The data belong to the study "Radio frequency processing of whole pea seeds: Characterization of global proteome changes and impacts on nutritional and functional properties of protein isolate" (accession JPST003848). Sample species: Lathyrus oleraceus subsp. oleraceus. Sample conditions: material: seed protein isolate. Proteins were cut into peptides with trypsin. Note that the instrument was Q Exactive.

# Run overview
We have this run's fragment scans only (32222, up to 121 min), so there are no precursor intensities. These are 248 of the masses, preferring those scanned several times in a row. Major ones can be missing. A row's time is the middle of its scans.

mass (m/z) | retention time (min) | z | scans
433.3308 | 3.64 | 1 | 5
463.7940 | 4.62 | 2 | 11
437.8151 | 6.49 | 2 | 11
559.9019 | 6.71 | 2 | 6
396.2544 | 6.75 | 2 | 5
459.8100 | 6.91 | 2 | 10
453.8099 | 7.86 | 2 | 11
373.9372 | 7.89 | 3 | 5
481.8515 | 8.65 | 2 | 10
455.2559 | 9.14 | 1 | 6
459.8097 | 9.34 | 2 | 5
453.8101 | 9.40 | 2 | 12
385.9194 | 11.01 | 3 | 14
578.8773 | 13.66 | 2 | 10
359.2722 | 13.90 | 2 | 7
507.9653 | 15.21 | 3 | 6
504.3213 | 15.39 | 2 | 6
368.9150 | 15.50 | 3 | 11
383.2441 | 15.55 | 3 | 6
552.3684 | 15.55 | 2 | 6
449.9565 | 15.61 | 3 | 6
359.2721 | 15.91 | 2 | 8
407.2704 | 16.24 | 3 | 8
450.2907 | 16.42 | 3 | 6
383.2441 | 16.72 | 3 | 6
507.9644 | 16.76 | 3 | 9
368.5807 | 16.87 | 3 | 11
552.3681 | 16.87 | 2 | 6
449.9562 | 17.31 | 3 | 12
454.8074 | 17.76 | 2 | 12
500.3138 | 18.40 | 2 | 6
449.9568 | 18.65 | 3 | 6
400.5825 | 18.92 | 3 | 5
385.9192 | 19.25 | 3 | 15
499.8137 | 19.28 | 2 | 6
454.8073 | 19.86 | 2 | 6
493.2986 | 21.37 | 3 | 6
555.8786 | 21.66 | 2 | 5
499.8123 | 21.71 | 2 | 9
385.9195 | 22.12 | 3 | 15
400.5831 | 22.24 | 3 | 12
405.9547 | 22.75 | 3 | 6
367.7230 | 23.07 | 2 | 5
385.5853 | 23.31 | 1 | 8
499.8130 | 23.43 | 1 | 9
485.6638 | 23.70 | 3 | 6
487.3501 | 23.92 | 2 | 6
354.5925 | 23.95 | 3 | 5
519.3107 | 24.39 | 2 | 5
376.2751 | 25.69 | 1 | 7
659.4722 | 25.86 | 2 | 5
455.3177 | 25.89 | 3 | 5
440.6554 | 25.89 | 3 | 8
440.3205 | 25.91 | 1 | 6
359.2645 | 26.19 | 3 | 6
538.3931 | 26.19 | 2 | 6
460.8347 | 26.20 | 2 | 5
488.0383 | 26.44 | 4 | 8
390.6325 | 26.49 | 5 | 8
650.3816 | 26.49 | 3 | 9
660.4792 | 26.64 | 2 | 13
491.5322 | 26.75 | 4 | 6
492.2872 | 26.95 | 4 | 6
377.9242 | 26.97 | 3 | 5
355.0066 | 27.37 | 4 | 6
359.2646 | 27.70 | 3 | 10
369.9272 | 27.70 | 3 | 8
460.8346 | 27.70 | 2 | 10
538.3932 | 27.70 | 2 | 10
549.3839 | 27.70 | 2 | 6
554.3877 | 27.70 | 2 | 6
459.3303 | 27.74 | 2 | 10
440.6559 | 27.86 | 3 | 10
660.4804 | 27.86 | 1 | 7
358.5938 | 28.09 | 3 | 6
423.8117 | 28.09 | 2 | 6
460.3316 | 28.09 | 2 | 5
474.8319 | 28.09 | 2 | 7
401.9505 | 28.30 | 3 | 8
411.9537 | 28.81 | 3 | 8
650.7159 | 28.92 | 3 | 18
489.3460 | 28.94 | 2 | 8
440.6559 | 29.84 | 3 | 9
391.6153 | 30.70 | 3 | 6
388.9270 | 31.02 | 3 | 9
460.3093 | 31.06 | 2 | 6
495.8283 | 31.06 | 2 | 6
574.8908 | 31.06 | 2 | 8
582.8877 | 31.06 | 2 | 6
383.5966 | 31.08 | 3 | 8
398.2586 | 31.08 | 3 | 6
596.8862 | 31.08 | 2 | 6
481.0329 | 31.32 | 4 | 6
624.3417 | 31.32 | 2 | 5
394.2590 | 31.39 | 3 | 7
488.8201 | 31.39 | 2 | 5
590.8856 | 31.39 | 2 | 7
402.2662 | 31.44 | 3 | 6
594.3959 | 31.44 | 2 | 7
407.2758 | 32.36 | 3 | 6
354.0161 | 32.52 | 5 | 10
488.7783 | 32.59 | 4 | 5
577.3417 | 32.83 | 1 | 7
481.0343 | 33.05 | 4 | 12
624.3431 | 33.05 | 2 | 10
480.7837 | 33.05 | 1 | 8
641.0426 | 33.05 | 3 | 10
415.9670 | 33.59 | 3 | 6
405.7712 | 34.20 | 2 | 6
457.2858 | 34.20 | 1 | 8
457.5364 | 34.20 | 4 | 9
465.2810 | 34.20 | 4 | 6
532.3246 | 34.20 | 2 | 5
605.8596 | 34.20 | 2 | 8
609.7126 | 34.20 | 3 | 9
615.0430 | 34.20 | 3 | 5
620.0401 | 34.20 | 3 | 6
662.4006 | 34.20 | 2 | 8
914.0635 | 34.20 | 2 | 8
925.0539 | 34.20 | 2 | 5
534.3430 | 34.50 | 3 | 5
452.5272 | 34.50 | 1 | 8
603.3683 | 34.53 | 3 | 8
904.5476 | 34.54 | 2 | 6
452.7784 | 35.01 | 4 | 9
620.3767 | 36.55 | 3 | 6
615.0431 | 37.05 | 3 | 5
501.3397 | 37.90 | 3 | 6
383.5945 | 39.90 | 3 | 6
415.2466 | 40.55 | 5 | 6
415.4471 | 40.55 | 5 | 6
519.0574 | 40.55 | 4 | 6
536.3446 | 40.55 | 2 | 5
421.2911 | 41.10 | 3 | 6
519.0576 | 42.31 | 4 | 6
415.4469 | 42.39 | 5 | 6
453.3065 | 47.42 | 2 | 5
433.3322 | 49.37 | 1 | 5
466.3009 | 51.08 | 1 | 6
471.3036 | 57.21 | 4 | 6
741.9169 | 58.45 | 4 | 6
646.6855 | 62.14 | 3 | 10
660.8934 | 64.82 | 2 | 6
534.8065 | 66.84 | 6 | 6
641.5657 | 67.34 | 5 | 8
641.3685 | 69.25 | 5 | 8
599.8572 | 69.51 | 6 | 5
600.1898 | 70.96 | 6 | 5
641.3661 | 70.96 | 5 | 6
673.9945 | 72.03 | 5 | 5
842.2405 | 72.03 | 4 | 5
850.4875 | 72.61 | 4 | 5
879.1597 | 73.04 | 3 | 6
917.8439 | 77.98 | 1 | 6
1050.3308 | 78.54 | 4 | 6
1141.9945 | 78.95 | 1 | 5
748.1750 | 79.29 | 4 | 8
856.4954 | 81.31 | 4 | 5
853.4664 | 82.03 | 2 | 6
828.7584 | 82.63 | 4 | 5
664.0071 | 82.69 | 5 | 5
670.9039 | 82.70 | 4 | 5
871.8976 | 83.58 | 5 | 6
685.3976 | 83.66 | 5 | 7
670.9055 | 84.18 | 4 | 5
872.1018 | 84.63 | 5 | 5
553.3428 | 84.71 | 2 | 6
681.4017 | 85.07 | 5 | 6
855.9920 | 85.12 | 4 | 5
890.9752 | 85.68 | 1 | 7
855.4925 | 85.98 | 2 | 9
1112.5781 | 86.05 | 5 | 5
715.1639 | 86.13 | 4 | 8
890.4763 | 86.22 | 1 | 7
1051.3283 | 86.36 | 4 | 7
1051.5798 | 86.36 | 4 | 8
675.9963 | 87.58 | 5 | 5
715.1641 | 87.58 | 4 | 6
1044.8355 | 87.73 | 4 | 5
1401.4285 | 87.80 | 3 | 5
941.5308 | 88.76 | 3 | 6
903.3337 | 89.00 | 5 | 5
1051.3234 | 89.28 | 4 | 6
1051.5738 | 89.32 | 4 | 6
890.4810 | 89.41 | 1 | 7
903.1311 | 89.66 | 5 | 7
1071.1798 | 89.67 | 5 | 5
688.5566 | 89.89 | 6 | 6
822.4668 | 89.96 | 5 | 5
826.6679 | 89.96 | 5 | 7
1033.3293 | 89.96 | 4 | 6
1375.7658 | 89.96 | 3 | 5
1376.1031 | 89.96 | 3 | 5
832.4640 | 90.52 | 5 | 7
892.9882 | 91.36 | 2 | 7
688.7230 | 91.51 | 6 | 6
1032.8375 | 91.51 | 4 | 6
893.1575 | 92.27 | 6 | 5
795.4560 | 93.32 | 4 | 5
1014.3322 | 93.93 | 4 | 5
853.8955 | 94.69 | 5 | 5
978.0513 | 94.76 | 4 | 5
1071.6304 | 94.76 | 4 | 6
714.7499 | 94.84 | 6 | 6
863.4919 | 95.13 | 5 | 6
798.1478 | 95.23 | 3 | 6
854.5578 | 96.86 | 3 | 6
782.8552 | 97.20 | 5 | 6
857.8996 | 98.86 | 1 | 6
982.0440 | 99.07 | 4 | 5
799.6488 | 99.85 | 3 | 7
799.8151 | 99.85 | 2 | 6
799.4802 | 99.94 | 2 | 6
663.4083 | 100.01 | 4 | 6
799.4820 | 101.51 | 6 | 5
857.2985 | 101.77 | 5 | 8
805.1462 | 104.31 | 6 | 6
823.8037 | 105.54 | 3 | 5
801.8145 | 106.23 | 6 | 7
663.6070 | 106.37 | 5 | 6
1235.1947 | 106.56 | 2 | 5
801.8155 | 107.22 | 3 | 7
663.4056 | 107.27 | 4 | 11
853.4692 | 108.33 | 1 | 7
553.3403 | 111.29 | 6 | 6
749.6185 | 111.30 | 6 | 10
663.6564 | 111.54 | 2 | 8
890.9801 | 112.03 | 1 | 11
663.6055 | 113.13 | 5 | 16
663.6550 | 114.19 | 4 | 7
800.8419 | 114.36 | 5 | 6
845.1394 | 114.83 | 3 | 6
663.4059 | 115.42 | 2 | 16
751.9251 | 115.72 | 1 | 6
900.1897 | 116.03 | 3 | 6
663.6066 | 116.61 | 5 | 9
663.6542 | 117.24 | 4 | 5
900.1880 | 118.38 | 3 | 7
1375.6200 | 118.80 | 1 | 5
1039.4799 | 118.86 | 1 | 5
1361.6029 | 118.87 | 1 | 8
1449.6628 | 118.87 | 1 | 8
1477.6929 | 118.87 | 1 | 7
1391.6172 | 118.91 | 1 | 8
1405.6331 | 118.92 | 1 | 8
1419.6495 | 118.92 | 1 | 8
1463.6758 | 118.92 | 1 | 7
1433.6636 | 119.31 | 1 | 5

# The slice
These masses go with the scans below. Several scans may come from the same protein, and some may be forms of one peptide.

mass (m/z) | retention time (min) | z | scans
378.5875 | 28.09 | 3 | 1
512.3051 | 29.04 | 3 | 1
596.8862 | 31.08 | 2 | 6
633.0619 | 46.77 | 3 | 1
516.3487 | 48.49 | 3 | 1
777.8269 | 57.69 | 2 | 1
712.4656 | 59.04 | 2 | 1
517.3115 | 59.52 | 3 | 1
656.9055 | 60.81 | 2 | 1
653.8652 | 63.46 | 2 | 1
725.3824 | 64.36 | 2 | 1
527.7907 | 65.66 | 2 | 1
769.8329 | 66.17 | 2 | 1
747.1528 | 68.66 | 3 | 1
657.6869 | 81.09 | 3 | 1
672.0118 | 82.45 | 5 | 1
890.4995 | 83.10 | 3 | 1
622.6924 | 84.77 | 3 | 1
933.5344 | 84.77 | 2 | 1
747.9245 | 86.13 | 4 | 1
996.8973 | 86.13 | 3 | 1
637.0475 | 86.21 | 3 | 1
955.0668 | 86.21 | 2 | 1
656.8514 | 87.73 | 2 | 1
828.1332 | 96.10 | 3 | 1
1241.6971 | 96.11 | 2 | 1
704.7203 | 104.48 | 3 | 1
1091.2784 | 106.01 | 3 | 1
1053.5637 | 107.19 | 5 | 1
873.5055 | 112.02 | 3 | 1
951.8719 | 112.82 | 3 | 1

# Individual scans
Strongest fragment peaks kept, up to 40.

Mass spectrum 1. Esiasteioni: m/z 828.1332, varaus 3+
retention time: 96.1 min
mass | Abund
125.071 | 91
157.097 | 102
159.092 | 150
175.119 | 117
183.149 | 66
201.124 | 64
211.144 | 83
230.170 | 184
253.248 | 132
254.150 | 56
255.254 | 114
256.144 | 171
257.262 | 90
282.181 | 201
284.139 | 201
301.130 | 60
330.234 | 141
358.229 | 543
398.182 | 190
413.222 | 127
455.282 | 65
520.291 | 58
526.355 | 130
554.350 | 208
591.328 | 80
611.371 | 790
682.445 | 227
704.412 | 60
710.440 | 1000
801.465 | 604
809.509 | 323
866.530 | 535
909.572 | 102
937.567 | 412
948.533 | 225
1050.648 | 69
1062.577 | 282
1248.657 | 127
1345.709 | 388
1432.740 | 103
Peptide candidates:
1) [TMT6plex]-QPVGVVGAISPWNFPLAMITR (confidence 99%)
Source protein: Succinate-semialdehyde dehydrogenase (KIW84_010327, A0A9D4YJN2)
Marked peaks:
157.097: int VG
159.092: W immonium
175.119: y1
183.149: int PL-28
201.124: int IS
211.144: int PL
230.170: intact tag
254.150: int PVG
256.144: int PW-28
282.181: int PLA
284.139: int PW
301.130: int WN
330.234: a1
358.229: b1
398.182: int PWN
413.222: int PLAM
455.282: b2
520.291: y4
526.355: a3
554.350: b3
591.328: y5
611.371: b4
682.445: a5
704.412: y6
710.440: b5
801.465: y7
809.509: b6
866.530: b7
909.572: a8
937.567: b8
948.533: y8
1050.648: b9
1062.577: y9
1248.657: y10
1345.709: y11
1432.740: y12

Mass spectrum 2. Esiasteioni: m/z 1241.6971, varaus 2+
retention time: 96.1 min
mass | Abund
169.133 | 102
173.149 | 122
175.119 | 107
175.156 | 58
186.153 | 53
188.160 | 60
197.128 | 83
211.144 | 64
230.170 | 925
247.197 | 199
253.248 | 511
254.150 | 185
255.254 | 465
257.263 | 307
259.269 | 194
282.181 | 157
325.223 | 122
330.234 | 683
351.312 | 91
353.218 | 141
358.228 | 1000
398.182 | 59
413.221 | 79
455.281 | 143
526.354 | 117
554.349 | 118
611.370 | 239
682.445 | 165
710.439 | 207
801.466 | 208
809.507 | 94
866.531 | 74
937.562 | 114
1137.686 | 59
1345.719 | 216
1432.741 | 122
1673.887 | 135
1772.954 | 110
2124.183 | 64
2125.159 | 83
Same neutral mass as scan 1, in a different charge state and at about the same time. The peaks in common include scan 1's b5, b6, b7, b8, y1, y7, y11 and y12.
Peptide candidates:
1) [TMT6plex]-QPVGVVGAISPWNFPLAMITR (confidence 99%)
Source protein: Succinate-semialdehyde dehydrogenase (KIW84_010327, A0A9D4YJN2)
Marked peaks:
169.133: int PV-28
175.119: y1
197.128: int PV
211.144: int PL
230.170: intact tag
254.150: int PVG
282.181: int PLA
330.234: a1
353.218: int PVGV
358.228: b1
398.182: int PWN
413.221: int PLAM
455.281: b2
526.354: a3
554.349: b3
611.370: b4
682.445: a5
710.439: b5
801.466: y7
809.507: b6
866.531: b7
937.562: b8
1137.686: b10
1345.719: y11
1432.741: y12
1673.887: y15
1772.954: y16
2125.159: y20

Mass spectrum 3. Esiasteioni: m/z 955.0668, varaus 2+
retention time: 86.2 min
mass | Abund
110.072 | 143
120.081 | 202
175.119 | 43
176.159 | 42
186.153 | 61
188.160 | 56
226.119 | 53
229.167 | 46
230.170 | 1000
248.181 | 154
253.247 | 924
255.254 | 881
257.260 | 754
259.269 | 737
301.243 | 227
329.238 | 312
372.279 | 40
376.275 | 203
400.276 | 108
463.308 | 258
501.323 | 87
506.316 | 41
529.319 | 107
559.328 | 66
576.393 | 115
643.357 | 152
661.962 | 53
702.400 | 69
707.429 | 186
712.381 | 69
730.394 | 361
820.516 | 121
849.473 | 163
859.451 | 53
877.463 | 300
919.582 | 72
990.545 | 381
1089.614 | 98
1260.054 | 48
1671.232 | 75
Peptide candidates:
1) [TMT6plex]-VAENSFLVIMLSK[TMT6plex] (confidence 99%)
Source protein: Ubiquitin receptor RAD23 (KIW84_066126, A0A9D4WIP7)
Marked peaks:
120.081: F immonium
230.170: intact tag
301.243: a1
329.238: b1
372.279: a2
376.275: y1
400.276: b2
463.308: y2
501.323: a3
529.319: b3
576.393: y3
643.357: b4
702.400: a5
707.429: y4
712.381: b5-18
730.394: b5
820.516: y5
859.451: b6-18
877.463: b6
919.582: y6
990.545: b7
1089.614: b8

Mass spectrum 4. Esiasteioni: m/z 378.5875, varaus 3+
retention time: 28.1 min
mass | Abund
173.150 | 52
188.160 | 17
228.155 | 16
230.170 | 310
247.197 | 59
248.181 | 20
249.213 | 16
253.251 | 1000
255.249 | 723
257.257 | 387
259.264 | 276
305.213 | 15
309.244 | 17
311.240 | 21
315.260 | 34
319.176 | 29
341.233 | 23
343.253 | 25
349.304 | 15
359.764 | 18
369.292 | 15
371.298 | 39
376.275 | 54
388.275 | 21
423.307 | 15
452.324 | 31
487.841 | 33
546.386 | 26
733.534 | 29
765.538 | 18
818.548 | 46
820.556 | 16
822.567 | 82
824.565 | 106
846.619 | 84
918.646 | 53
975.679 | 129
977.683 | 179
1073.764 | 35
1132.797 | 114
Peptide candidates: unidentified

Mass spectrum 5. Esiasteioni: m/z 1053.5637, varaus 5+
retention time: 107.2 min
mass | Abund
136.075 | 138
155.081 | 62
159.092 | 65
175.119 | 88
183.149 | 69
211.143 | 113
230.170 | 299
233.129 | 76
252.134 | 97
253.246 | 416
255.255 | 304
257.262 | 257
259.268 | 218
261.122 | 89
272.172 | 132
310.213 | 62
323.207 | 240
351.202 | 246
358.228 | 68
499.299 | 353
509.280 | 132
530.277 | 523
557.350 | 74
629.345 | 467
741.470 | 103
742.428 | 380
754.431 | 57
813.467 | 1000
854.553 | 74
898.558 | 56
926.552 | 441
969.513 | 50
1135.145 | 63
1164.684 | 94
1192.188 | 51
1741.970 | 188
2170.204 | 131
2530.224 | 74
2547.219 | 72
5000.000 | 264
Peptide candidates: not identified

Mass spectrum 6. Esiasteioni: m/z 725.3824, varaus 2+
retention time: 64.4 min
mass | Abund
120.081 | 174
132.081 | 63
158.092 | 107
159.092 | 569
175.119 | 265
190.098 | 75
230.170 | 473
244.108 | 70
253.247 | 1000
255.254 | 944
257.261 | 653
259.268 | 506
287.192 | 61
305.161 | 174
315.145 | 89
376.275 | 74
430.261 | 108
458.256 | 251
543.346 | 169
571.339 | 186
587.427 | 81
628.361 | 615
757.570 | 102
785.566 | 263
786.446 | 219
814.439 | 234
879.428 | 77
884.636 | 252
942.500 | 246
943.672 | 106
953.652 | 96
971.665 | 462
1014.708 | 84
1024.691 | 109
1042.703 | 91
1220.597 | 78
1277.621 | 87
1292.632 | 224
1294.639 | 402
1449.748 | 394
Peptide candidates:
1) [TMT6plex]-GGNLGWQWFR (confidence 99%)
Source protein: CAF17 C-terminal domain-containing protein (KIW84_053308, A0A9D4WSW5)
Marked peaks:
120.081: F immonium
158.092: y1-17
159.092: W immonium
175.119: y1
230.170: intact tag
287.192: b1
305.161: y2-17
430.261: a3
458.256: b3
543.346: a4
571.339: b4
628.361: b5
786.446: a6
814.439: b6
879.428: y6
942.500: b7

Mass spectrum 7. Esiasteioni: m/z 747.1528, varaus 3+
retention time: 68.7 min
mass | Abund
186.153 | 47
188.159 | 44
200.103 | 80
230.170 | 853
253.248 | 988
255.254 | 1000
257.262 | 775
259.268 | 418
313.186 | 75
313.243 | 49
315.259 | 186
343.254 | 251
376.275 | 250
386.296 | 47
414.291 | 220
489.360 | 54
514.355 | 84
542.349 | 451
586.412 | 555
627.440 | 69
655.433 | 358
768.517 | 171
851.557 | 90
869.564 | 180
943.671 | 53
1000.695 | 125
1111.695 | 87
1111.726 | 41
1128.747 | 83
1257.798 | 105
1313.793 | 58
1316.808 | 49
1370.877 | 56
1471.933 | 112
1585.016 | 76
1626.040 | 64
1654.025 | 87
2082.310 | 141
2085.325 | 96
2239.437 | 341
Peptide candidates:
1) [TMT6plex]-LAQLITLEQGK[TMT6plex]PLK[TMT6plex] (confidence 99%)
Source protein: Succinate-semialdehyde dehydrogenase (KIW84_010327, A0A9D4YJN2)
Marked peaks:
200.103: int AQ
230.170: intact tag
313.186: int AQL
315.259: a1
343.254: b1
376.275: y1
386.296: a2
414.291: b2
489.360: y2
514.355: a3
542.349: b3
586.412: y3
627.440: a4
655.433: b4
768.517: b5
851.557: b6-18
869.564: b6
943.671: y4
1000.695: y5
1111.695: b8
1111.726: y6-17
1128.747: y6
1257.798: y7
1370.877: y8
1471.933: y9
1585.016: y10
1626.040: a11
1654.025: b11
2239.437: precursor

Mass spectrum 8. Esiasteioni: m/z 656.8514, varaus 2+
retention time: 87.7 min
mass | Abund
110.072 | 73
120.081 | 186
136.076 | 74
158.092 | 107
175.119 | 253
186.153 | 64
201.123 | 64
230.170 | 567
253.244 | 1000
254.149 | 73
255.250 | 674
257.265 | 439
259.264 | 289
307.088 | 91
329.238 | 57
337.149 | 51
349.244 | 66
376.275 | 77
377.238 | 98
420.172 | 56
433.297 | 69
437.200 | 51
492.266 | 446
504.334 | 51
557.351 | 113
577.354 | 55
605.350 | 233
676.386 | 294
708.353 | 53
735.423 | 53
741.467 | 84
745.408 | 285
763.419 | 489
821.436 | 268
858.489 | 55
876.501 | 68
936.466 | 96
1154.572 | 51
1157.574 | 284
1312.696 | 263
Peptide candidates:
1) [+229.1629]-FDLASILC[+45.9877]R (confidence 90%)
Source protein: isoamylase (KIW84_051671, A0A9D4WN97)
Marked peaks:
120.081: F immonium
158.092: y1-17
175.119: y1
201.123: int SI
230.170: intact tag
307.088: y2-17
349.244: a1
377.238: b1
420.172: y3-17
437.200: y3
492.266: b2
577.354: a3
605.350: b3
676.386: b4
708.353: y6
735.423: a5
745.408: b5-18
763.419: b5
821.436: y7
858.489: b6-18
876.501: b6
936.466: y8
1312.696: precursor

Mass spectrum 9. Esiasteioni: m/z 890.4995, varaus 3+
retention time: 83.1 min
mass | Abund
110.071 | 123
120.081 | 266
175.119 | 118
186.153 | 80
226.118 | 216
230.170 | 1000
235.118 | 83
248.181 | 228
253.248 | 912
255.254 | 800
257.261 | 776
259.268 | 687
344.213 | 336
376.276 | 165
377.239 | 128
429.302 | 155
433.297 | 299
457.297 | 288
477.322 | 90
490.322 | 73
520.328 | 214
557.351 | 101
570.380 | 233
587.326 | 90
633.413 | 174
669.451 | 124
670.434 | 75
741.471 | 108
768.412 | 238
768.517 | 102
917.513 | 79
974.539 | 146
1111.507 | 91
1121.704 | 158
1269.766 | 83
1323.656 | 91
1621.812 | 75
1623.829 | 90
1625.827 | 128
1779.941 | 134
Peptide candidates:
1) [TMT6plex]-FLYDFFLYK[TMT6plex]PPTSDTK[TMT6plex] (confidence 90%)
Source protein: a variant or close relative of CAF17 C-terminal domain-containing protein (KIW84_053308, A0A9D4WSW5)
Marked peaks:
120.081: F immonium
230.170: intact tag
376.276: y1
377.239: b1
477.322: y2
490.322: b2
768.412: b4
974.539: y7

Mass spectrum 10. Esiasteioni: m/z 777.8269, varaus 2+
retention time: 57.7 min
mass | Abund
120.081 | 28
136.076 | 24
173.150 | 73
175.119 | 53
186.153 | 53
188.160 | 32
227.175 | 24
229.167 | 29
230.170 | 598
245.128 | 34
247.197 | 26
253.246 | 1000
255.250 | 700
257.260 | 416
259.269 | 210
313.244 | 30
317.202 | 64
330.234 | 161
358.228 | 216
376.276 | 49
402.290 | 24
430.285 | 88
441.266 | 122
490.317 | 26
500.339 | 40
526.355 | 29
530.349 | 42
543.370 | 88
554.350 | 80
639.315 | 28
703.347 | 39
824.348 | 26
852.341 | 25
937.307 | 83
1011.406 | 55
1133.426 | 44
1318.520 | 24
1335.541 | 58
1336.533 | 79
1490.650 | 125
Peptide candidates:
1) [+229.1629]-QM[+15.9949]IC[+45.9877]C[+45.9877]C[+45.9877]NK[+229.1629] (confidence 90%)
Source protein: Elongation factor 1-alpha (KIW84_012118, A0A9D5BGT4)
Marked peaks:
230.170: intact tag
330.234: a1
358.228: b1
376.276: y1
441.266: b2-64
490.317: y2
554.350: b3-64
639.315: y3
703.347: b4-64
852.341: b5-64
937.307: y5
1133.426: y7-64

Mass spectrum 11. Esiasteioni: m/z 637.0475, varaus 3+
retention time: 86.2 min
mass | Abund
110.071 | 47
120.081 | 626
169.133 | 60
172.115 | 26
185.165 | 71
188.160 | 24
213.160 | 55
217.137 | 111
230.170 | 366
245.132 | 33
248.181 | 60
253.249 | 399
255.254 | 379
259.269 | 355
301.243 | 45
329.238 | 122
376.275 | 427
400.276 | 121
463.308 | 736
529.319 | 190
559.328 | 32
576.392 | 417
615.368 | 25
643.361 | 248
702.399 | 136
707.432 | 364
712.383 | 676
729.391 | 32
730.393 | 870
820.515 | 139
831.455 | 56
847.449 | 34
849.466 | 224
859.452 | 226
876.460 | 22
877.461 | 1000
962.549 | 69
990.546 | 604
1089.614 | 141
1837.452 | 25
Same neutral mass as scan 3, at another charge and at about the same time. Shared peaks include scan 3's b6, b7, b8, y1, y2, y3, y4 and y5.
Peptide candidates:
1) [TMT6plex]-VAENSFLVIMLSK[TMT6plex] (confidence 99%)
Source protein: Ubiquitin receptor RAD23 (KIW84_066126, A0A9D4WIP7)
Marked peaks:
120.081: F immonium
185.165: int LV-28
213.160: int LV
217.137: int IM-28
230.170: intact tag
245.132: int IM
301.243: a1
329.238: b1
376.275: y1
400.276: b2
463.308: y2
529.319: b3
576.392: y3
615.368: a4
643.361: b4
702.399: a5
707.432: y4
712.383: b5-18
730.393: b5
820.515: y5
849.466: a6
859.452: b6-18
877.461: b6
962.549: a7
990.546: b7
1089.614: b8

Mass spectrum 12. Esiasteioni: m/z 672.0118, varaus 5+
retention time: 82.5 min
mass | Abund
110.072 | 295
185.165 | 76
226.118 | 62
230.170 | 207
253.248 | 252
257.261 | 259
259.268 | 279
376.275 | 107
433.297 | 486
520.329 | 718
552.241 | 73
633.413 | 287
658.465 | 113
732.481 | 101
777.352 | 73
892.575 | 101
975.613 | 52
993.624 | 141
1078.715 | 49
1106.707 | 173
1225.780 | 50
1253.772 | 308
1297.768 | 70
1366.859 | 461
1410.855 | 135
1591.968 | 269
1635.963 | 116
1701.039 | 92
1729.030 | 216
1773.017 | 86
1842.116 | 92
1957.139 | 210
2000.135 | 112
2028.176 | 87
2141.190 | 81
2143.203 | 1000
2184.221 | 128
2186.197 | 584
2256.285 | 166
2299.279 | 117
Peptide candidates: no peptide assigned

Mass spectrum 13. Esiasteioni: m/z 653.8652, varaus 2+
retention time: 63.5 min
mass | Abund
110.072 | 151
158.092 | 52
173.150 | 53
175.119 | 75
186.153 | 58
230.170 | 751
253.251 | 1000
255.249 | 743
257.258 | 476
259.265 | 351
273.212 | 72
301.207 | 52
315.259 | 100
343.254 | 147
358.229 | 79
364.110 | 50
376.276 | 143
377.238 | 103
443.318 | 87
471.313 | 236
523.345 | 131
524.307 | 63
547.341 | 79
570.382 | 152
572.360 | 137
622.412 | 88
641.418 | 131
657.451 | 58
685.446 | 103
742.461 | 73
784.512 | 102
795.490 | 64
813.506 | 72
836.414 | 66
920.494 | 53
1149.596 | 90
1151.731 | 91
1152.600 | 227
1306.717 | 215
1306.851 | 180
Peptide candidates:
1) [+229.1629]-AGLVATALGC[+45.9877]R (confidence 90%)
Source protein: CAF17 C-terminal domain-containing protein (KIW84_053308, A0A9D4WSW5)
Marked peaks:
158.092: y1-17
175.119: y1
230.170: intact tag
273.212: a1
301.207: b1
358.229: b2
364.110: y3-17
443.318: a3
471.313: b3
570.382: b4
641.418: b5
742.461: b6
795.490: b7-18
813.506: b7
836.414: y8
1306.717: precursor
Probably co-isolated: [TMT6plex]-LQTLVFK[TMT6plex] (2+, m/z 653.93): y1 376.276, y2 523.345, b3 572.360, y3 622.412, b4 685.446, b5 784.512

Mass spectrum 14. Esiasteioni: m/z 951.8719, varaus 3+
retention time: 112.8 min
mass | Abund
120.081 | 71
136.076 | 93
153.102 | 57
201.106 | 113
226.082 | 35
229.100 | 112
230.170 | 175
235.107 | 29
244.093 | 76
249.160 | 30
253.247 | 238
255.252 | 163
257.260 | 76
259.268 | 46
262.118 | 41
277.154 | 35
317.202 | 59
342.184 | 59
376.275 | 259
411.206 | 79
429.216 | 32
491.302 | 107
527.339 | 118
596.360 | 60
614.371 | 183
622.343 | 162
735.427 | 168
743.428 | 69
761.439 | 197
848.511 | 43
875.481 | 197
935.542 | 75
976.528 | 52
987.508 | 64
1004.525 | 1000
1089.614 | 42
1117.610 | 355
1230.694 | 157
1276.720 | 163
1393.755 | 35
Peptide candidates:
1) [TMT6plex]-SPLSFNEIIYALPMLSILMDK[TMT6plex] (confidence 99%)
Source protein: leucine--tRNA ligase (KIW84_054755, A0A9D5AIW8)
Marked peaks:
120.081: F immonium
136.076: Y immonium
201.106: int PM-28
226.082: int NE-18
229.100: int PM
230.170: intact tag
235.107: int SF
244.093: int NE
249.160: int IY-28
262.118: int FN
277.154: int IY
317.202: b1
342.184: int LPM
376.275: y1
429.216: int PMLS
491.302: y2
527.339: b3
596.360: b4-18
614.371: b4
622.343: y3
735.427: y4
743.428: b5-18
761.439: b5
848.511: y5
875.481: b6
935.542: y6
976.528: a7
1004.525: b7
1089.614: a8
1117.610: b8
1230.694: b9
1276.720: y9
1393.755: b10

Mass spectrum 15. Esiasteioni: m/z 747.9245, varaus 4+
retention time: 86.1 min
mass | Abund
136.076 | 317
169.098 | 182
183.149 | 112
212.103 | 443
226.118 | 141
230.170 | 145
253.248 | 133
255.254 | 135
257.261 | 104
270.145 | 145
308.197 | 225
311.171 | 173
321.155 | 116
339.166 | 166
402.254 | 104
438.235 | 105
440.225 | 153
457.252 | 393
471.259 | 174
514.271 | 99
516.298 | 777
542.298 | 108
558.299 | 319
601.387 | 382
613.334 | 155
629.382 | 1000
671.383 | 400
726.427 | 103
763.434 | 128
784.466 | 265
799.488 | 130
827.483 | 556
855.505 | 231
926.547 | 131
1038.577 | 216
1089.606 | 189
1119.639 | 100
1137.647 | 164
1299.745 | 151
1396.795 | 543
Peptide candidates:
1) [TMT6plex]-TANLPTPNVPATSVPPIYAALLTPQGR (confidence 99%)
Source protein: CAF17 C-terminal domain-containing protein (KIW84_053308, A0A9D4WSW5)
Marked peaks:
136.076: Y immonium
169.098: int PA
212.103: int PN
226.118: int PQ
230.170: intact tag
270.145: int PAT
308.197: int PPI
311.171: int PNV
402.254: b2
440.225: y4-17
457.252: y4
471.259: int PPIY
516.298: b3
542.298: int PPIYA
558.299: y5
601.387: a4
613.334: int PPIYAA
629.382: b4
671.383: y6
784.466: y7
799.488: a6
827.483: b6
855.505: y8
926.547: y9
1038.577: b8
1089.606: y10
1119.639: b9-18
1137.647: b9
1299.745: y12
1396.795: y13

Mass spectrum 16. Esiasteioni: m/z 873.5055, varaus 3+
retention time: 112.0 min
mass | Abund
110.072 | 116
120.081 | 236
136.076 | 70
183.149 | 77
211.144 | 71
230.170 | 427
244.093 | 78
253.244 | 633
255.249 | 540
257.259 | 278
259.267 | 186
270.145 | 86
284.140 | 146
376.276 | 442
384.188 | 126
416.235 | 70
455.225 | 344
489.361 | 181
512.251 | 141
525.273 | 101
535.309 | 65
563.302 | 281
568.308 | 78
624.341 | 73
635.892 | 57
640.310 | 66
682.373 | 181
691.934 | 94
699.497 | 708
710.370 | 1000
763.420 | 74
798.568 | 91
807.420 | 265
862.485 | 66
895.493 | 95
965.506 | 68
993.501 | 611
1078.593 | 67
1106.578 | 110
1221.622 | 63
Peptide candidates:
1) [TMT6plex]-EGFFPWIDQVASTLVPLLK[TMT6plex] (confidence 99%)
Source protein: TOG domain-containing protein (KIW84_032975, A0A9D4XZF7)
Marked peaks:
120.081: F immonium
183.149: int PL-28
211.144: int PL
230.170: intact tag
244.093: int DQ
284.140: int PW
376.276: y1
416.235: b2
489.361: y2
512.251: int PWID
535.309: a3
563.302: b3
640.310: int PWIDQ
682.373: a4
699.497: y4
710.370: b4
798.568: y5
807.420: b5
965.506: a6
993.501: b6
1078.593: a7
1106.578: b7
1221.622: b8

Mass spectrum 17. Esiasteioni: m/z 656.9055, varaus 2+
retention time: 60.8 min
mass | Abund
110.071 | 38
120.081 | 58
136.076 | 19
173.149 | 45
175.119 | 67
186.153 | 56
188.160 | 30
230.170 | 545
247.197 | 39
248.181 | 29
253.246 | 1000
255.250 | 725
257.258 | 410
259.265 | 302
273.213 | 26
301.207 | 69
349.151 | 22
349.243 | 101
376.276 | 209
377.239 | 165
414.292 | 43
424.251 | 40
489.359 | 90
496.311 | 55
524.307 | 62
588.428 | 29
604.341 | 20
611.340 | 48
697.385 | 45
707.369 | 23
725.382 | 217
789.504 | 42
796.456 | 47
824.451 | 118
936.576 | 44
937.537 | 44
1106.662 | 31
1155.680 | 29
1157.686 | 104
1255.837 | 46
Peptide candidates:
1) [TMT6plex]-FFSNVIK[TMT6plex] (confidence 99%)
Source protein: isoamylase (KIW84_051671, A0A9D4WN97)
Marked peaks:
120.081: F immonium
230.170: intact tag
349.151: int FSN
349.243: a1
376.276: y1
377.239: b1
489.359: y2
496.311: a2
524.307: b2
588.428: y3
611.340: b3
697.385: a4
707.369: b4-18
725.382: b4
789.504: y5
796.456: a5
824.451: b5
936.576: y6
937.537: b6

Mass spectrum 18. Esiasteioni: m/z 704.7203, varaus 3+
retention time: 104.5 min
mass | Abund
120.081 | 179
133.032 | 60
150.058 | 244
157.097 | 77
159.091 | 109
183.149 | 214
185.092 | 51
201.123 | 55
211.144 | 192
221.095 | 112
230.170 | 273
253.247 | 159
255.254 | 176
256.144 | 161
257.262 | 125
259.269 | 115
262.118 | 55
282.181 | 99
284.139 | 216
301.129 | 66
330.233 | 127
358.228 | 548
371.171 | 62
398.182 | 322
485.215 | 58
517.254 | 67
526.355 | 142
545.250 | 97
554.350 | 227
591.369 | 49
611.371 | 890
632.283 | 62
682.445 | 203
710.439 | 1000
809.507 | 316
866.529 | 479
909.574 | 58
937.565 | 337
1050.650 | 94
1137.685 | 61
Relative to scan 1, the neutral mass is about 370.24 Da lighter. Shared peaks include that scan's b1, b3, b4, b5, b6, b7, b8 and b9. Shifted by that mass: that scan's y4 to 150.058 (y1 here), y5 to 221.095 (y2 here).
Peptide candidates:
1) [TMT6plex]-QPVGVVGAISPWNFPLAM (confidence 99%)
Source protein: Succinate-semialdehyde dehydrogenase (KIW84_010327, A0A9D4YJN2)
Marked peaks:
120.081: F immonium
150.058: y1
157.097: int VG
159.091: W immonium
183.149: int PL-28
185.092: int SP
201.123: int IS
211.144: int PL
221.095: y2
230.170: intact tag
256.144: int PW-28
262.118: int NF
282.181: int PLA
284.139: int PW
301.129: int WN
330.233: a1
358.228: b1
371.171: int SPW
398.182: int PWN
485.215: int SPWN
526.355: a3
545.250: int PWNF
554.350: b3
611.371: b4
682.445: a5
710.439: b5
809.507: b6
866.529: b7
909.574: a8
937.565: b8
1050.650: b9
1137.685: b10

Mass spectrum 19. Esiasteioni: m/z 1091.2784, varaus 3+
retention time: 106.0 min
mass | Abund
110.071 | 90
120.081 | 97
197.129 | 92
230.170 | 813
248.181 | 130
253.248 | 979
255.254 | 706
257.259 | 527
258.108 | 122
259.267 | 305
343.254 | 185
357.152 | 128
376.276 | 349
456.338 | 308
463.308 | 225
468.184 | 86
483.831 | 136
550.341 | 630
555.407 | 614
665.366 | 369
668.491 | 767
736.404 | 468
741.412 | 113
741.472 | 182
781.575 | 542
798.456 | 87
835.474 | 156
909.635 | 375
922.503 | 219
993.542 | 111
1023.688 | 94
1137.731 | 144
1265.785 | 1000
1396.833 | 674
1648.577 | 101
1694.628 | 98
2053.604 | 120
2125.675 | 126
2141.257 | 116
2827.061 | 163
Peptide candidates:
1) [TMT6plex]-LLVLLQGGNQMVQEGALTALASVADSSK[TMT6plex] (confidence 99%)
Source protein: TOG domain-containing protein (KIW84_032975, A0A9D4XZF7)
Marked peaks:
230.170: intact tag
258.108: int QE
343.254: b1
357.152: int QGGN
376.276: y1
456.338: b2
463.308: y2
550.341: y3
555.407: b3
665.366: y4
668.491: b4
736.404: y5
781.575: b5
835.474: y6
909.635: b6
922.503: y7
993.542: y8
1265.785: b10

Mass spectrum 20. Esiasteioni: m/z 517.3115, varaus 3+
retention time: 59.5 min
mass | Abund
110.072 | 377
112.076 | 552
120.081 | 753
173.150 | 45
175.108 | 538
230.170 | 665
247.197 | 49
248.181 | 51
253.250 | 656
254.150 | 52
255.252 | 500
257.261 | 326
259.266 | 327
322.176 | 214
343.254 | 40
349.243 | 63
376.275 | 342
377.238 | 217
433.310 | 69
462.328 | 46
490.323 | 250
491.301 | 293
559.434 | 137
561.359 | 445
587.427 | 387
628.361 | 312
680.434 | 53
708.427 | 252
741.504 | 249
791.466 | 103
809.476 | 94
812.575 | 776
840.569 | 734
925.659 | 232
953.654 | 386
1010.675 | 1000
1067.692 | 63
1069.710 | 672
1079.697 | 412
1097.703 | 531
Peptide candidates:
1) [TMT6plex]-FLAFTLHDK[TMT6plex] (confidence 99%)
Source protein: isoamylase (KIW84_051671, A0A9D4WN97)
Marked peaks:
110.072: H immonium
120.081: F immonium
230.170: intact tag
349.243: a1
376.275: y1
377.238: b1
462.328: a2
490.323: b2
491.301: y2
561.359: b3
628.361: y3
680.434: a4
708.427: b4
791.466: b5-18
809.476: b5

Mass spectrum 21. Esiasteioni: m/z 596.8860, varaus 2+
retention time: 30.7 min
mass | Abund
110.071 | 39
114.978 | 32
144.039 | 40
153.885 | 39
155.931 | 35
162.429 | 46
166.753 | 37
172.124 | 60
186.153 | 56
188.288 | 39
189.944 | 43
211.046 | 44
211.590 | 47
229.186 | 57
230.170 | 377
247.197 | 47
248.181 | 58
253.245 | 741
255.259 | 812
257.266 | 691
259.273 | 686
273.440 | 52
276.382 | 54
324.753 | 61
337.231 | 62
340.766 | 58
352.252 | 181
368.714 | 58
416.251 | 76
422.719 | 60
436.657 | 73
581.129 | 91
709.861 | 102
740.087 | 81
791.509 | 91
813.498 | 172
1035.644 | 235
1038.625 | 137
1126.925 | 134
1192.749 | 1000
Peptide candidates: unidentified

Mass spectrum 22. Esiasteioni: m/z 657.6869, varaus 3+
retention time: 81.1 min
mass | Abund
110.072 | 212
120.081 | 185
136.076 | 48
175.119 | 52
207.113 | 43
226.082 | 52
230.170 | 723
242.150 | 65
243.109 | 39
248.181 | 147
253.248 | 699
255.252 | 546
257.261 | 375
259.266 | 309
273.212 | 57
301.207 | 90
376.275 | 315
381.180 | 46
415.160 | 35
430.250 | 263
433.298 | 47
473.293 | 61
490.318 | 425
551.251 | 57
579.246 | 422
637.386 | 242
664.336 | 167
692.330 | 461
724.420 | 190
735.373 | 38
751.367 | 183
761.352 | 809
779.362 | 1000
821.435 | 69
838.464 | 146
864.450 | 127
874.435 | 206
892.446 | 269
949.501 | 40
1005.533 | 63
Peptide candidates:
1) [+229.1629]-AEC[+45.9877]LSILQNSFNK[+229.1629] (confidence 90%)
Source protein: leucine--tRNA ligase (KIW84_054755, A0A9D5AIW8)
Marked peaks:
120.081: F immonium
230.170: intact tag
242.150: int LQ
243.109: int QN
273.212: a1
301.207: b1
376.275: y1
430.250: b2
473.293: y2-17
490.318: y2
551.251: a3
579.246: b3
637.386: y3
664.336: a4
692.330: b4
724.420: y4
751.367: a5
761.352: b5-18
779.362: b5
821.435: y5-17
838.464: y5
864.450: a6
874.435: b6-18
892.446: b6
949.501: y6-17
1005.533: b7

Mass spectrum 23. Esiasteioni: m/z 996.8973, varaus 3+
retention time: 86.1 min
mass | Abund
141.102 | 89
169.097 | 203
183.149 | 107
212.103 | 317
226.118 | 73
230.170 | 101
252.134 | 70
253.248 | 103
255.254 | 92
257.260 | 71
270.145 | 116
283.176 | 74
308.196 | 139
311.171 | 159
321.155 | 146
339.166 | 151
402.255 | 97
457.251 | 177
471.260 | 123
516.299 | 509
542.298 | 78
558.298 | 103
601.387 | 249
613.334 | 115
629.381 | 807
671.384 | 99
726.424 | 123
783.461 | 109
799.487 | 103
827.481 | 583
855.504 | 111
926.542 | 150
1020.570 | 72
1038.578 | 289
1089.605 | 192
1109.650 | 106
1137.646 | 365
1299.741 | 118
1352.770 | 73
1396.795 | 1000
The same neutral mass as scan 15, in a different charge state and at about the same time. Recurring here: that scan's y4, y5, y6, y8, y9, y10, y12 and y13.
Peptide candidates:
1) [TMT6plex]-TANLPTPNVPATSVPPIYAALLTPQGR (confidence 99%)
Source protein: CAF17 C-terminal domain-containing protein (KIW84_053308, A0A9D4WSW5)
Marked peaks:
141.102: int PA-28
169.097: int PA
212.103: int PN
226.118: int PQ
230.170: intact tag
252.134: int PAT-18
270.145: int PAT
308.196: int PPI
311.171: int PNV
402.255: b2
457.251: y4
471.260: int PPIY
516.299: b3
542.298: int PPIYA
558.298: y5
601.387: a4
613.334: int PPIYAA
629.381: b4
671.384: y6
799.487: a6
827.481: b6
855.504: y8
926.542: y9
1020.570: b8-18
1038.578: b8
1089.605: y10
1109.650: a9
1137.646: b9
1299.741: y12
1396.795: y13

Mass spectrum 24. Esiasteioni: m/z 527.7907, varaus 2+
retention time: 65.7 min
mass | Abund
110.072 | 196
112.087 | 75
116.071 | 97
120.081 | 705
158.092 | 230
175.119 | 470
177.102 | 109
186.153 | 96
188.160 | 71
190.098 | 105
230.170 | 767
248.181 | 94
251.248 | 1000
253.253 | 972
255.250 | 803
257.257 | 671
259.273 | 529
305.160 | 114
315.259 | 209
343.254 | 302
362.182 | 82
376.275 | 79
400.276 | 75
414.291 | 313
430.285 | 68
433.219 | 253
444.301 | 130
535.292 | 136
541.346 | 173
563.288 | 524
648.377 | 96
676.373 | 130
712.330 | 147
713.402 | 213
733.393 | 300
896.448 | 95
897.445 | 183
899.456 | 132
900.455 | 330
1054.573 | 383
Peptide candidates:
1) [+229.1629]-LAC[+45.9877]LGFR (confidence 90%)
Source protein: CAF17 C-terminal domain-containing protein (KIW84_053308, A0A9D4WSW5)
Marked peaks:
112.087: R-17 immonium
120.081: F immonium
158.092: y1-17
175.119: y1
230.170: intact tag
305.160: y2-17
315.259: a1
343.254: b1
362.182: y3-17
414.291: b2
535.292: a3
563.288: b3
648.377: a4
676.373: b4
712.330: y6
733.393: b5
1054.573: precursor

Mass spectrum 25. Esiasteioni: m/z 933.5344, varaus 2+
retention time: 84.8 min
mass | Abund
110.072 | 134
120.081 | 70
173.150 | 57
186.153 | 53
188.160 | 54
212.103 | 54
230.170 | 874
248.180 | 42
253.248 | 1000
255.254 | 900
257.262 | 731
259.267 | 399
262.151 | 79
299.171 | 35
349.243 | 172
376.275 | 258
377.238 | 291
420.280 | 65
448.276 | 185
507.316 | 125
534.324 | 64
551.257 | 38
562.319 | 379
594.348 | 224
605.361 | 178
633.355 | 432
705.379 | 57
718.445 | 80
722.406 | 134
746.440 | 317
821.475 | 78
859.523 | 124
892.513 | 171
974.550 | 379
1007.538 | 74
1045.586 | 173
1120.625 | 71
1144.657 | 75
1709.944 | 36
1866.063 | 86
Peptide candidates:
1) [TMT6plex]-FANALLDAVQSMK[TMT6plex] (confidence 99%)
Source protein: Succinate-semialdehyde dehydrogenase (KIW84_010327, A0A9D4YJN2)
Marked peaks:
120.081: F immonium
230.170: intact tag
299.171: int NAL
349.243: a1
376.275: y1
377.238: b1
420.280: a2
448.276: b2
507.316: y2
534.324: a3
562.319: b3
594.348: y3
605.361: a4
633.355: b4
705.379: y4-17
718.445: a5
722.406: y4
746.440: b5
821.475: y5
859.523: b6
892.513: y6
974.550: b7
1007.538: y7
1045.586: b8
1120.625: y8
1144.657: b9
1866.063: precursor

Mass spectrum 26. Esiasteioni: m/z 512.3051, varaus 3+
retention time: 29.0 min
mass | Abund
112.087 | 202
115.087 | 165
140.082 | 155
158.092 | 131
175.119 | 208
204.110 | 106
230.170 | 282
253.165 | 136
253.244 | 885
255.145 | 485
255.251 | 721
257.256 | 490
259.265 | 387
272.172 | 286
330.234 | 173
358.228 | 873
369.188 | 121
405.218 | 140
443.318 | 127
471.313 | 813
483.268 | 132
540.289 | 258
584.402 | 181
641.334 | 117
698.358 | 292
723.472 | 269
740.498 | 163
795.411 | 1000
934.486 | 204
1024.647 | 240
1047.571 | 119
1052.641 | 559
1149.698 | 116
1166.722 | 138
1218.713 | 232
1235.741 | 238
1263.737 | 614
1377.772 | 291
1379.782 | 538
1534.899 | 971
Peptide candidates:
1) [TMT6plex]-QIIRPGTGPNPR (confidence 99%)
Source protein: peptidylprolyl isomerase (KIW84_015691, A0A9D5BRB5)
Marked peaks:
112.087: R-17 immonium
158.092: y1-17
175.119: y1
230.170: intact tag
255.145: y2-17
272.172: y2
330.234: a1
358.228: b1
369.188: y3-17
443.318: a2
471.313: b2
483.268: y4
540.289: y5
584.402: b3
641.334: y6
698.358: y7
723.472: b4-17
740.498: b4
795.411: y8
934.486: y9-17
1024.647: a8
1047.571: y10-17
1052.641: b8
1149.698: b9
1235.741: a10
1263.737: b10
1534.899: precursor

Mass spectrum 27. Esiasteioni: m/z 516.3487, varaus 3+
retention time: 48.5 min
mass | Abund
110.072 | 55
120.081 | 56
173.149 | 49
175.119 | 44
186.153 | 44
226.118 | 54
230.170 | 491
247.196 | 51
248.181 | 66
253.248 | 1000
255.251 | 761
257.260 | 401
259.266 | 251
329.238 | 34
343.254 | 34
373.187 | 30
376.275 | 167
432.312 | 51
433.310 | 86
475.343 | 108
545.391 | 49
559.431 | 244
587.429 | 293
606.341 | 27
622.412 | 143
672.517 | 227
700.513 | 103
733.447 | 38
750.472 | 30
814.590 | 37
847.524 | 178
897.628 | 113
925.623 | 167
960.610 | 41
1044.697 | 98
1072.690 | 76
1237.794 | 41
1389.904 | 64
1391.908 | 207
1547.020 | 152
Peptide candidates:
1) [TMT6plex]-K[TMT6plex]LPQFVK[TMT6plex] (confidence 99%)
Source protein: TOG domain-containing protein (KIW84_032975, A0A9D4XZF7)
Marked peaks:
120.081: F immonium
230.170: intact tag
373.187: int PQF
376.275: y1
475.343: y2
559.431: a1
587.429: b1
622.412: y3
672.517: a2
700.513: b2
733.447: y4-17
750.472: y4
847.524: y5
897.628: a4
925.623: b4
960.610: y6
1044.697: a5
1072.690: b5
1547.020: precursor

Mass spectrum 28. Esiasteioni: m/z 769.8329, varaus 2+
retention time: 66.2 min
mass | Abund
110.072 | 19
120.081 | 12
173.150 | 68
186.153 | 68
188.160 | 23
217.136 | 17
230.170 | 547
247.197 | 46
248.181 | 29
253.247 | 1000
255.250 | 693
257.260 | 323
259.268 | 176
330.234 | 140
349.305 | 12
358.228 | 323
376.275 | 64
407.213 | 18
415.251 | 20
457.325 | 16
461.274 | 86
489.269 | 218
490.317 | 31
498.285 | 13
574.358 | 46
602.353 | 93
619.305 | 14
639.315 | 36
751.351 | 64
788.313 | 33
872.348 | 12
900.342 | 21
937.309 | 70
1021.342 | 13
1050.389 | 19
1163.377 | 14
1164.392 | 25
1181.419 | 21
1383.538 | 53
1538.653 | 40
Relative to scan 10, the neutral mass is about 15.99 Da lighter. Recurring here: that scan's b1, y1, y2, y3 and y5.
Peptide candidates:
1) [+229.1629]-QMIC[+45.9877]C[+45.9877]C[+45.9877]NK[+229.1629] (confidence 90%)
Source protein: Elongation factor 1-alpha (KIW84_012118, A0A9D5BGT4)
Marked peaks:
230.170: intact tag
330.234: a1
358.228: b1
376.275: y1
461.274: a2
489.269: b2
490.317: y2
574.358: a3
602.353: b3
639.315: y3
751.351: b4
788.313: y4
872.348: a5
900.342: b5
937.309: y5
1050.389: y6
1163.377: b7
1538.653: precursor

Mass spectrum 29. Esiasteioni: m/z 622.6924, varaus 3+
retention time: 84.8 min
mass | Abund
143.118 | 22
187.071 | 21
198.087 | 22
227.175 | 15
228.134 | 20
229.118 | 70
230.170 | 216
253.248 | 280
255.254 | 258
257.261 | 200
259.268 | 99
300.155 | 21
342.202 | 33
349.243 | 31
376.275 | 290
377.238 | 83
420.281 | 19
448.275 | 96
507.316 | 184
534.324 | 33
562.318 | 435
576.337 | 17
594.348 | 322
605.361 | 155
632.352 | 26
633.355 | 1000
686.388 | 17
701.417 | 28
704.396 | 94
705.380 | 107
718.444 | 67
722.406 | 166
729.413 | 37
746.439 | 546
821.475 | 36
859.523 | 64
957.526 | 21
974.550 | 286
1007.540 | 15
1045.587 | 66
The same neutral mass as scan 25, in a different charge state and at about the same time. Recurring here: scan 25's b7, b8, y1, y2, y3, y4, y5 and y7.
Peptide candidates:
1) [TMT6plex]-FANALLDAVQSMK[TMT6plex] (confidence 99%)
Source protein: Succinate-semialdehyde dehydrogenase (KIW84_010327, A0A9D4YJN2)
Marked peaks:
187.071: int DA
227.175: int LL
228.134: int VQ
229.118: int LD
230.170: intact tag
300.155: int LDA
342.202: int LLD
349.243: a1
376.275: y1
377.238: b1
420.281: a2
448.275: b2
507.316: y2
534.324: a3
562.318: b3
576.337: y3-18
594.348: y3
605.361: a4
633.355: b4
704.396: y4-18
705.380: y4-17
718.444: a5
722.406: y4
729.413: b5-17
746.439: b5
821.475: y5
859.523: b6
957.526: b7-17
974.550: b7
1007.540: y7
1045.587: b8

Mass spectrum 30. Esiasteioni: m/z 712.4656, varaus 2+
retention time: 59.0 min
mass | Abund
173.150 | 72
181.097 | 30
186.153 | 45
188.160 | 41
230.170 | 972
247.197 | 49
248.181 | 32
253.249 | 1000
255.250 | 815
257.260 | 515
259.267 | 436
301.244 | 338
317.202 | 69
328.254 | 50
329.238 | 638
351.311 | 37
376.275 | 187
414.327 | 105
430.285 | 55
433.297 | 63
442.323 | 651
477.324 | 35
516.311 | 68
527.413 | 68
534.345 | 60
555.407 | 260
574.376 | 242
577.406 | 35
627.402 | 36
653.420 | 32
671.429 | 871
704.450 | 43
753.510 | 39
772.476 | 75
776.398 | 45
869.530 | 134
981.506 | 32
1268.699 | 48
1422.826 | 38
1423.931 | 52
Peptide candidates:
1) [TMT6plex]-VLLPTPPTK[TMT6plex] (confidence 99%)
Source protein: isoamylase (KIW84_051671, A0A9D4WN97)
Marked peaks:
230.170: intact tag
301.244: a1
329.238: b1
376.275: y1
414.327: a2
442.323: b2
477.324: y2
527.413: a3
555.407: b3
574.376: y3
653.420: y4-18
671.429: y4
753.510: b5
772.476: y5
869.530: y6
1423.931: precursor

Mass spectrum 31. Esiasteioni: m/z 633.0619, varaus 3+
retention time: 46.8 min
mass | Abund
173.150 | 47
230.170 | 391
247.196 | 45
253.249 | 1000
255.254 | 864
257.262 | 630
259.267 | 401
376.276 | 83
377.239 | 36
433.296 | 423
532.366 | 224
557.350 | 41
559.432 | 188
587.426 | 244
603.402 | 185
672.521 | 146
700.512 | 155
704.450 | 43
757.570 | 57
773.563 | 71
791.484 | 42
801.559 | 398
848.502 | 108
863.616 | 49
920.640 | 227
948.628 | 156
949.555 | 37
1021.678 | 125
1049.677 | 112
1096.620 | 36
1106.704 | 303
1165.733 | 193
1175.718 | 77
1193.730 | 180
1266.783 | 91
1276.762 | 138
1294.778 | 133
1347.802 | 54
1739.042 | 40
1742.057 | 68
Peptide candidates:
1) [TMT6plex]-K[TMT6plex]ITFTGSTAVGK[TMT6plex] (confidence 99%)
Source protein: Succinate-semialdehyde dehydrogenase (KIW84_010327, A0A9D4YJN2)
Marked peaks:
230.170: intact tag
376.276: y1
433.296: y2
532.366: y3
559.432: a1
587.426: b1
603.402: y4
672.521: a2
700.512: b2
704.450: y5
773.563: a3
791.484: y6
801.559: b3
848.502: y7
948.628: b4
949.555: y8
1021.678: a5
1049.677: b5
1096.620: y9
1106.704: b6
1165.733: a7
1175.718: b7-18
1193.730: b7
1266.783: a8
1276.762: b8-18
1294.778: b8
1347.802: b9-18

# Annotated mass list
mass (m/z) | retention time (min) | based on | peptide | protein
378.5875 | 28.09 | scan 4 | no label | -
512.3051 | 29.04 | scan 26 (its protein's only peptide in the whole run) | [TMT6plex]-QIIRPGTGPNPR | peptidylprolyl isomerase (A0A9D5BRB5) (rests on one peptide)
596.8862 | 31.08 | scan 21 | no label | -
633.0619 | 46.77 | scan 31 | [TMT6plex]-K[TMT6plex]ITFTGSTAVGK[TMT6plex] | Succinate-semialdehyde dehydrogenase (A0A9D4YJN2)
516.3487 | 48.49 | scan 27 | [TMT6plex]-K[TMT6plex]LPQFVK[TMT6plex] | TOG domain-containing protein (A0A9D4XZF7)
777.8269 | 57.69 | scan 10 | [+229.1629]-QM[+15.9949]IC[+45.9877]C[+45.9877]C[+45.9877]NK[+229.1629] | Elongation factor 1-alpha (A0A9D5BGT4)
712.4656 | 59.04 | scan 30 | [TMT6plex]-VLLPTPPTK[TMT6plex] | isoamylase (A0A9D4WN97)
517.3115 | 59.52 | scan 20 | [TMT6plex]-FLAFTLHDK[TMT6plex] | isoamylase (A0A9D4WN97)
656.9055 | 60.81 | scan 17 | [TMT6plex]-FFSNVIK[TMT6plex] | isoamylase (A0A9D4WN97)
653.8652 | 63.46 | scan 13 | [+229.1629]-AGLVATALGC[+45.9877]R | CAF17 C-terminal domain-containing protein (A0A9D4WSW5)
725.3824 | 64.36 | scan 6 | [TMT6plex]-GGNLGWQWFR | CAF17 C-terminal domain-containing protein (A0A9D4WSW5)
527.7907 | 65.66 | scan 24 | [+229.1629]-LAC[+45.9877]LGFR | CAF17 C-terminal domain-containing protein (A0A9D4WSW5)
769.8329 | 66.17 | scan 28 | [+229.1629]-QMIC[+45.9877]C[+45.9877]C[+45.9877]NK[+229.1629] | Elongation factor 1-alpha (A0A9D5BGT4)
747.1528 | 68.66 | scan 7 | [TMT6plex]-LAQLITLEQGK[TMT6plex]PLK[TMT6plex] | Succinate-semialdehyde dehydrogenase (A0A9D4YJN2)
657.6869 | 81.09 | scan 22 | [+229.1629]-AEC[+45.9877]LSILQNSFNK[+229.1629] | leucine--tRNA ligase (A0A9D5AIW8)
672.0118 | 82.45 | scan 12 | no label | -
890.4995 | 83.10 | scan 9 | [TMT6plex]-FLYDFFLYK[TMT6plex]PPTSDTK[TMT6plex] | a variant or close relative of CAF17 C-terminal domain-containing protein (A0A9D4WSW5)
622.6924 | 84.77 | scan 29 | [TMT6plex]-FANALLDAVQSMK[TMT6plex] | Succinate-semialdehyde dehydrogenase (A0A9D4YJN2)
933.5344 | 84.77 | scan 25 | [TMT6plex]-FANALLDAVQSMK[TMT6plex] | Succinate-semialdehyde dehydrogenase (A0A9D4YJN2)
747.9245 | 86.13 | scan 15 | [TMT6plex]-TANLPTPNVPATSVPPIYAALLTPQGR | CAF17 C-terminal domain-containing protein (A0A9D4WSW5)
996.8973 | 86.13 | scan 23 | [TMT6plex]-TANLPTPNVPATSVPPIYAALLTPQGR | CAF17 C-terminal domain-containing protein (A0A9D4WSW5)
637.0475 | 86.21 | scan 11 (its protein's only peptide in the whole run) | [TMT6plex]-VAENSFLVIMLSK[TMT6plex] | Ubiquitin receptor RAD23 (A0A9D4WIP7) (rests on one peptide)
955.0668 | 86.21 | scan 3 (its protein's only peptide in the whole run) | [TMT6plex]-VAENSFLVIMLSK[TMT6plex] | Ubiquitin receptor RAD23 (A0A9D4WIP7) (rests on one peptide)
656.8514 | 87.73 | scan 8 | [+229.1629]-FDLASILC[+45.9877]R | isoamylase (A0A9D4WN97)
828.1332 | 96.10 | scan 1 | [TMT6plex]-QPVGVVGAISPWNFPLAMITR | Succinate-semialdehyde dehydrogenase (A0A9D4YJN2)
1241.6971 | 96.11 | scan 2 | [TMT6plex]-QPVGVVGAISPWNFPLAMITR | Succinate-semialdehyde dehydrogenase (A0A9D4YJN2)
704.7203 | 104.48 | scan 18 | [TMT6plex]-QPVGVVGAISPWNFPLAM | Succinate-semialdehyde dehydrogenase (A0A9D4YJN2)
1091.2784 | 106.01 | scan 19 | [TMT6plex]-LLVLLQGGNQMVQEGALTALASVADSSK[TMT6plex] | TOG domain-containing protein (A0A9D4XZF7)
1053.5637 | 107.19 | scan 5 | no label | -
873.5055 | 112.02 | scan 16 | [TMT6plex]-EGFFPWIDQVASTLVPLLK[TMT6plex] | TOG domain-containing protein (A0A9D4XZF7)
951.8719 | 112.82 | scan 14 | [TMT6plex]-SPLSFNEIIYALPMLSILMDK[TMT6plex] | leucine--tRNA ligase (A0A9D5AIW8)

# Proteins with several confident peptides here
- Scans 1, 2, 7, 18, 25, 29 and 31: 5 peptides of Succinate-semialdehyde dehydrogenase (KIW84_010327, A0A9D4YJN2). These scans cover residues 179-192, 234-254, 317-328 and 394-406 of its 575 residues.
- Scans 6, 9, 13, 15, 23 and 24: 5 peptides of CAF17 C-terminal domain-containing protein (KIW84_053308, A0A9D4WSW5) or of its close relatives.
- Scans 8, 17, 20 and 30: 4 peptides of isoamylase (KIW84_051671, A0A9D4WN97). These scans cover residues 448-456, 669-675, 708-716 and 734-742 of its 785 residues.
- Scans 14 and 22: 2 peptides of leucine--tRNA ligase (KIW84_054755, A0A9D5AIW8). These scans cover residues 399-419 and 986-998 of its 1121 residues.
- Scans 16, 19 and 27: 3 peptides of TOG domain-containing protein (KIW84_032975, A0A9D4XZF7). These scans cover residues 316-322, 510-537 and 705-723 of its 1117 residues.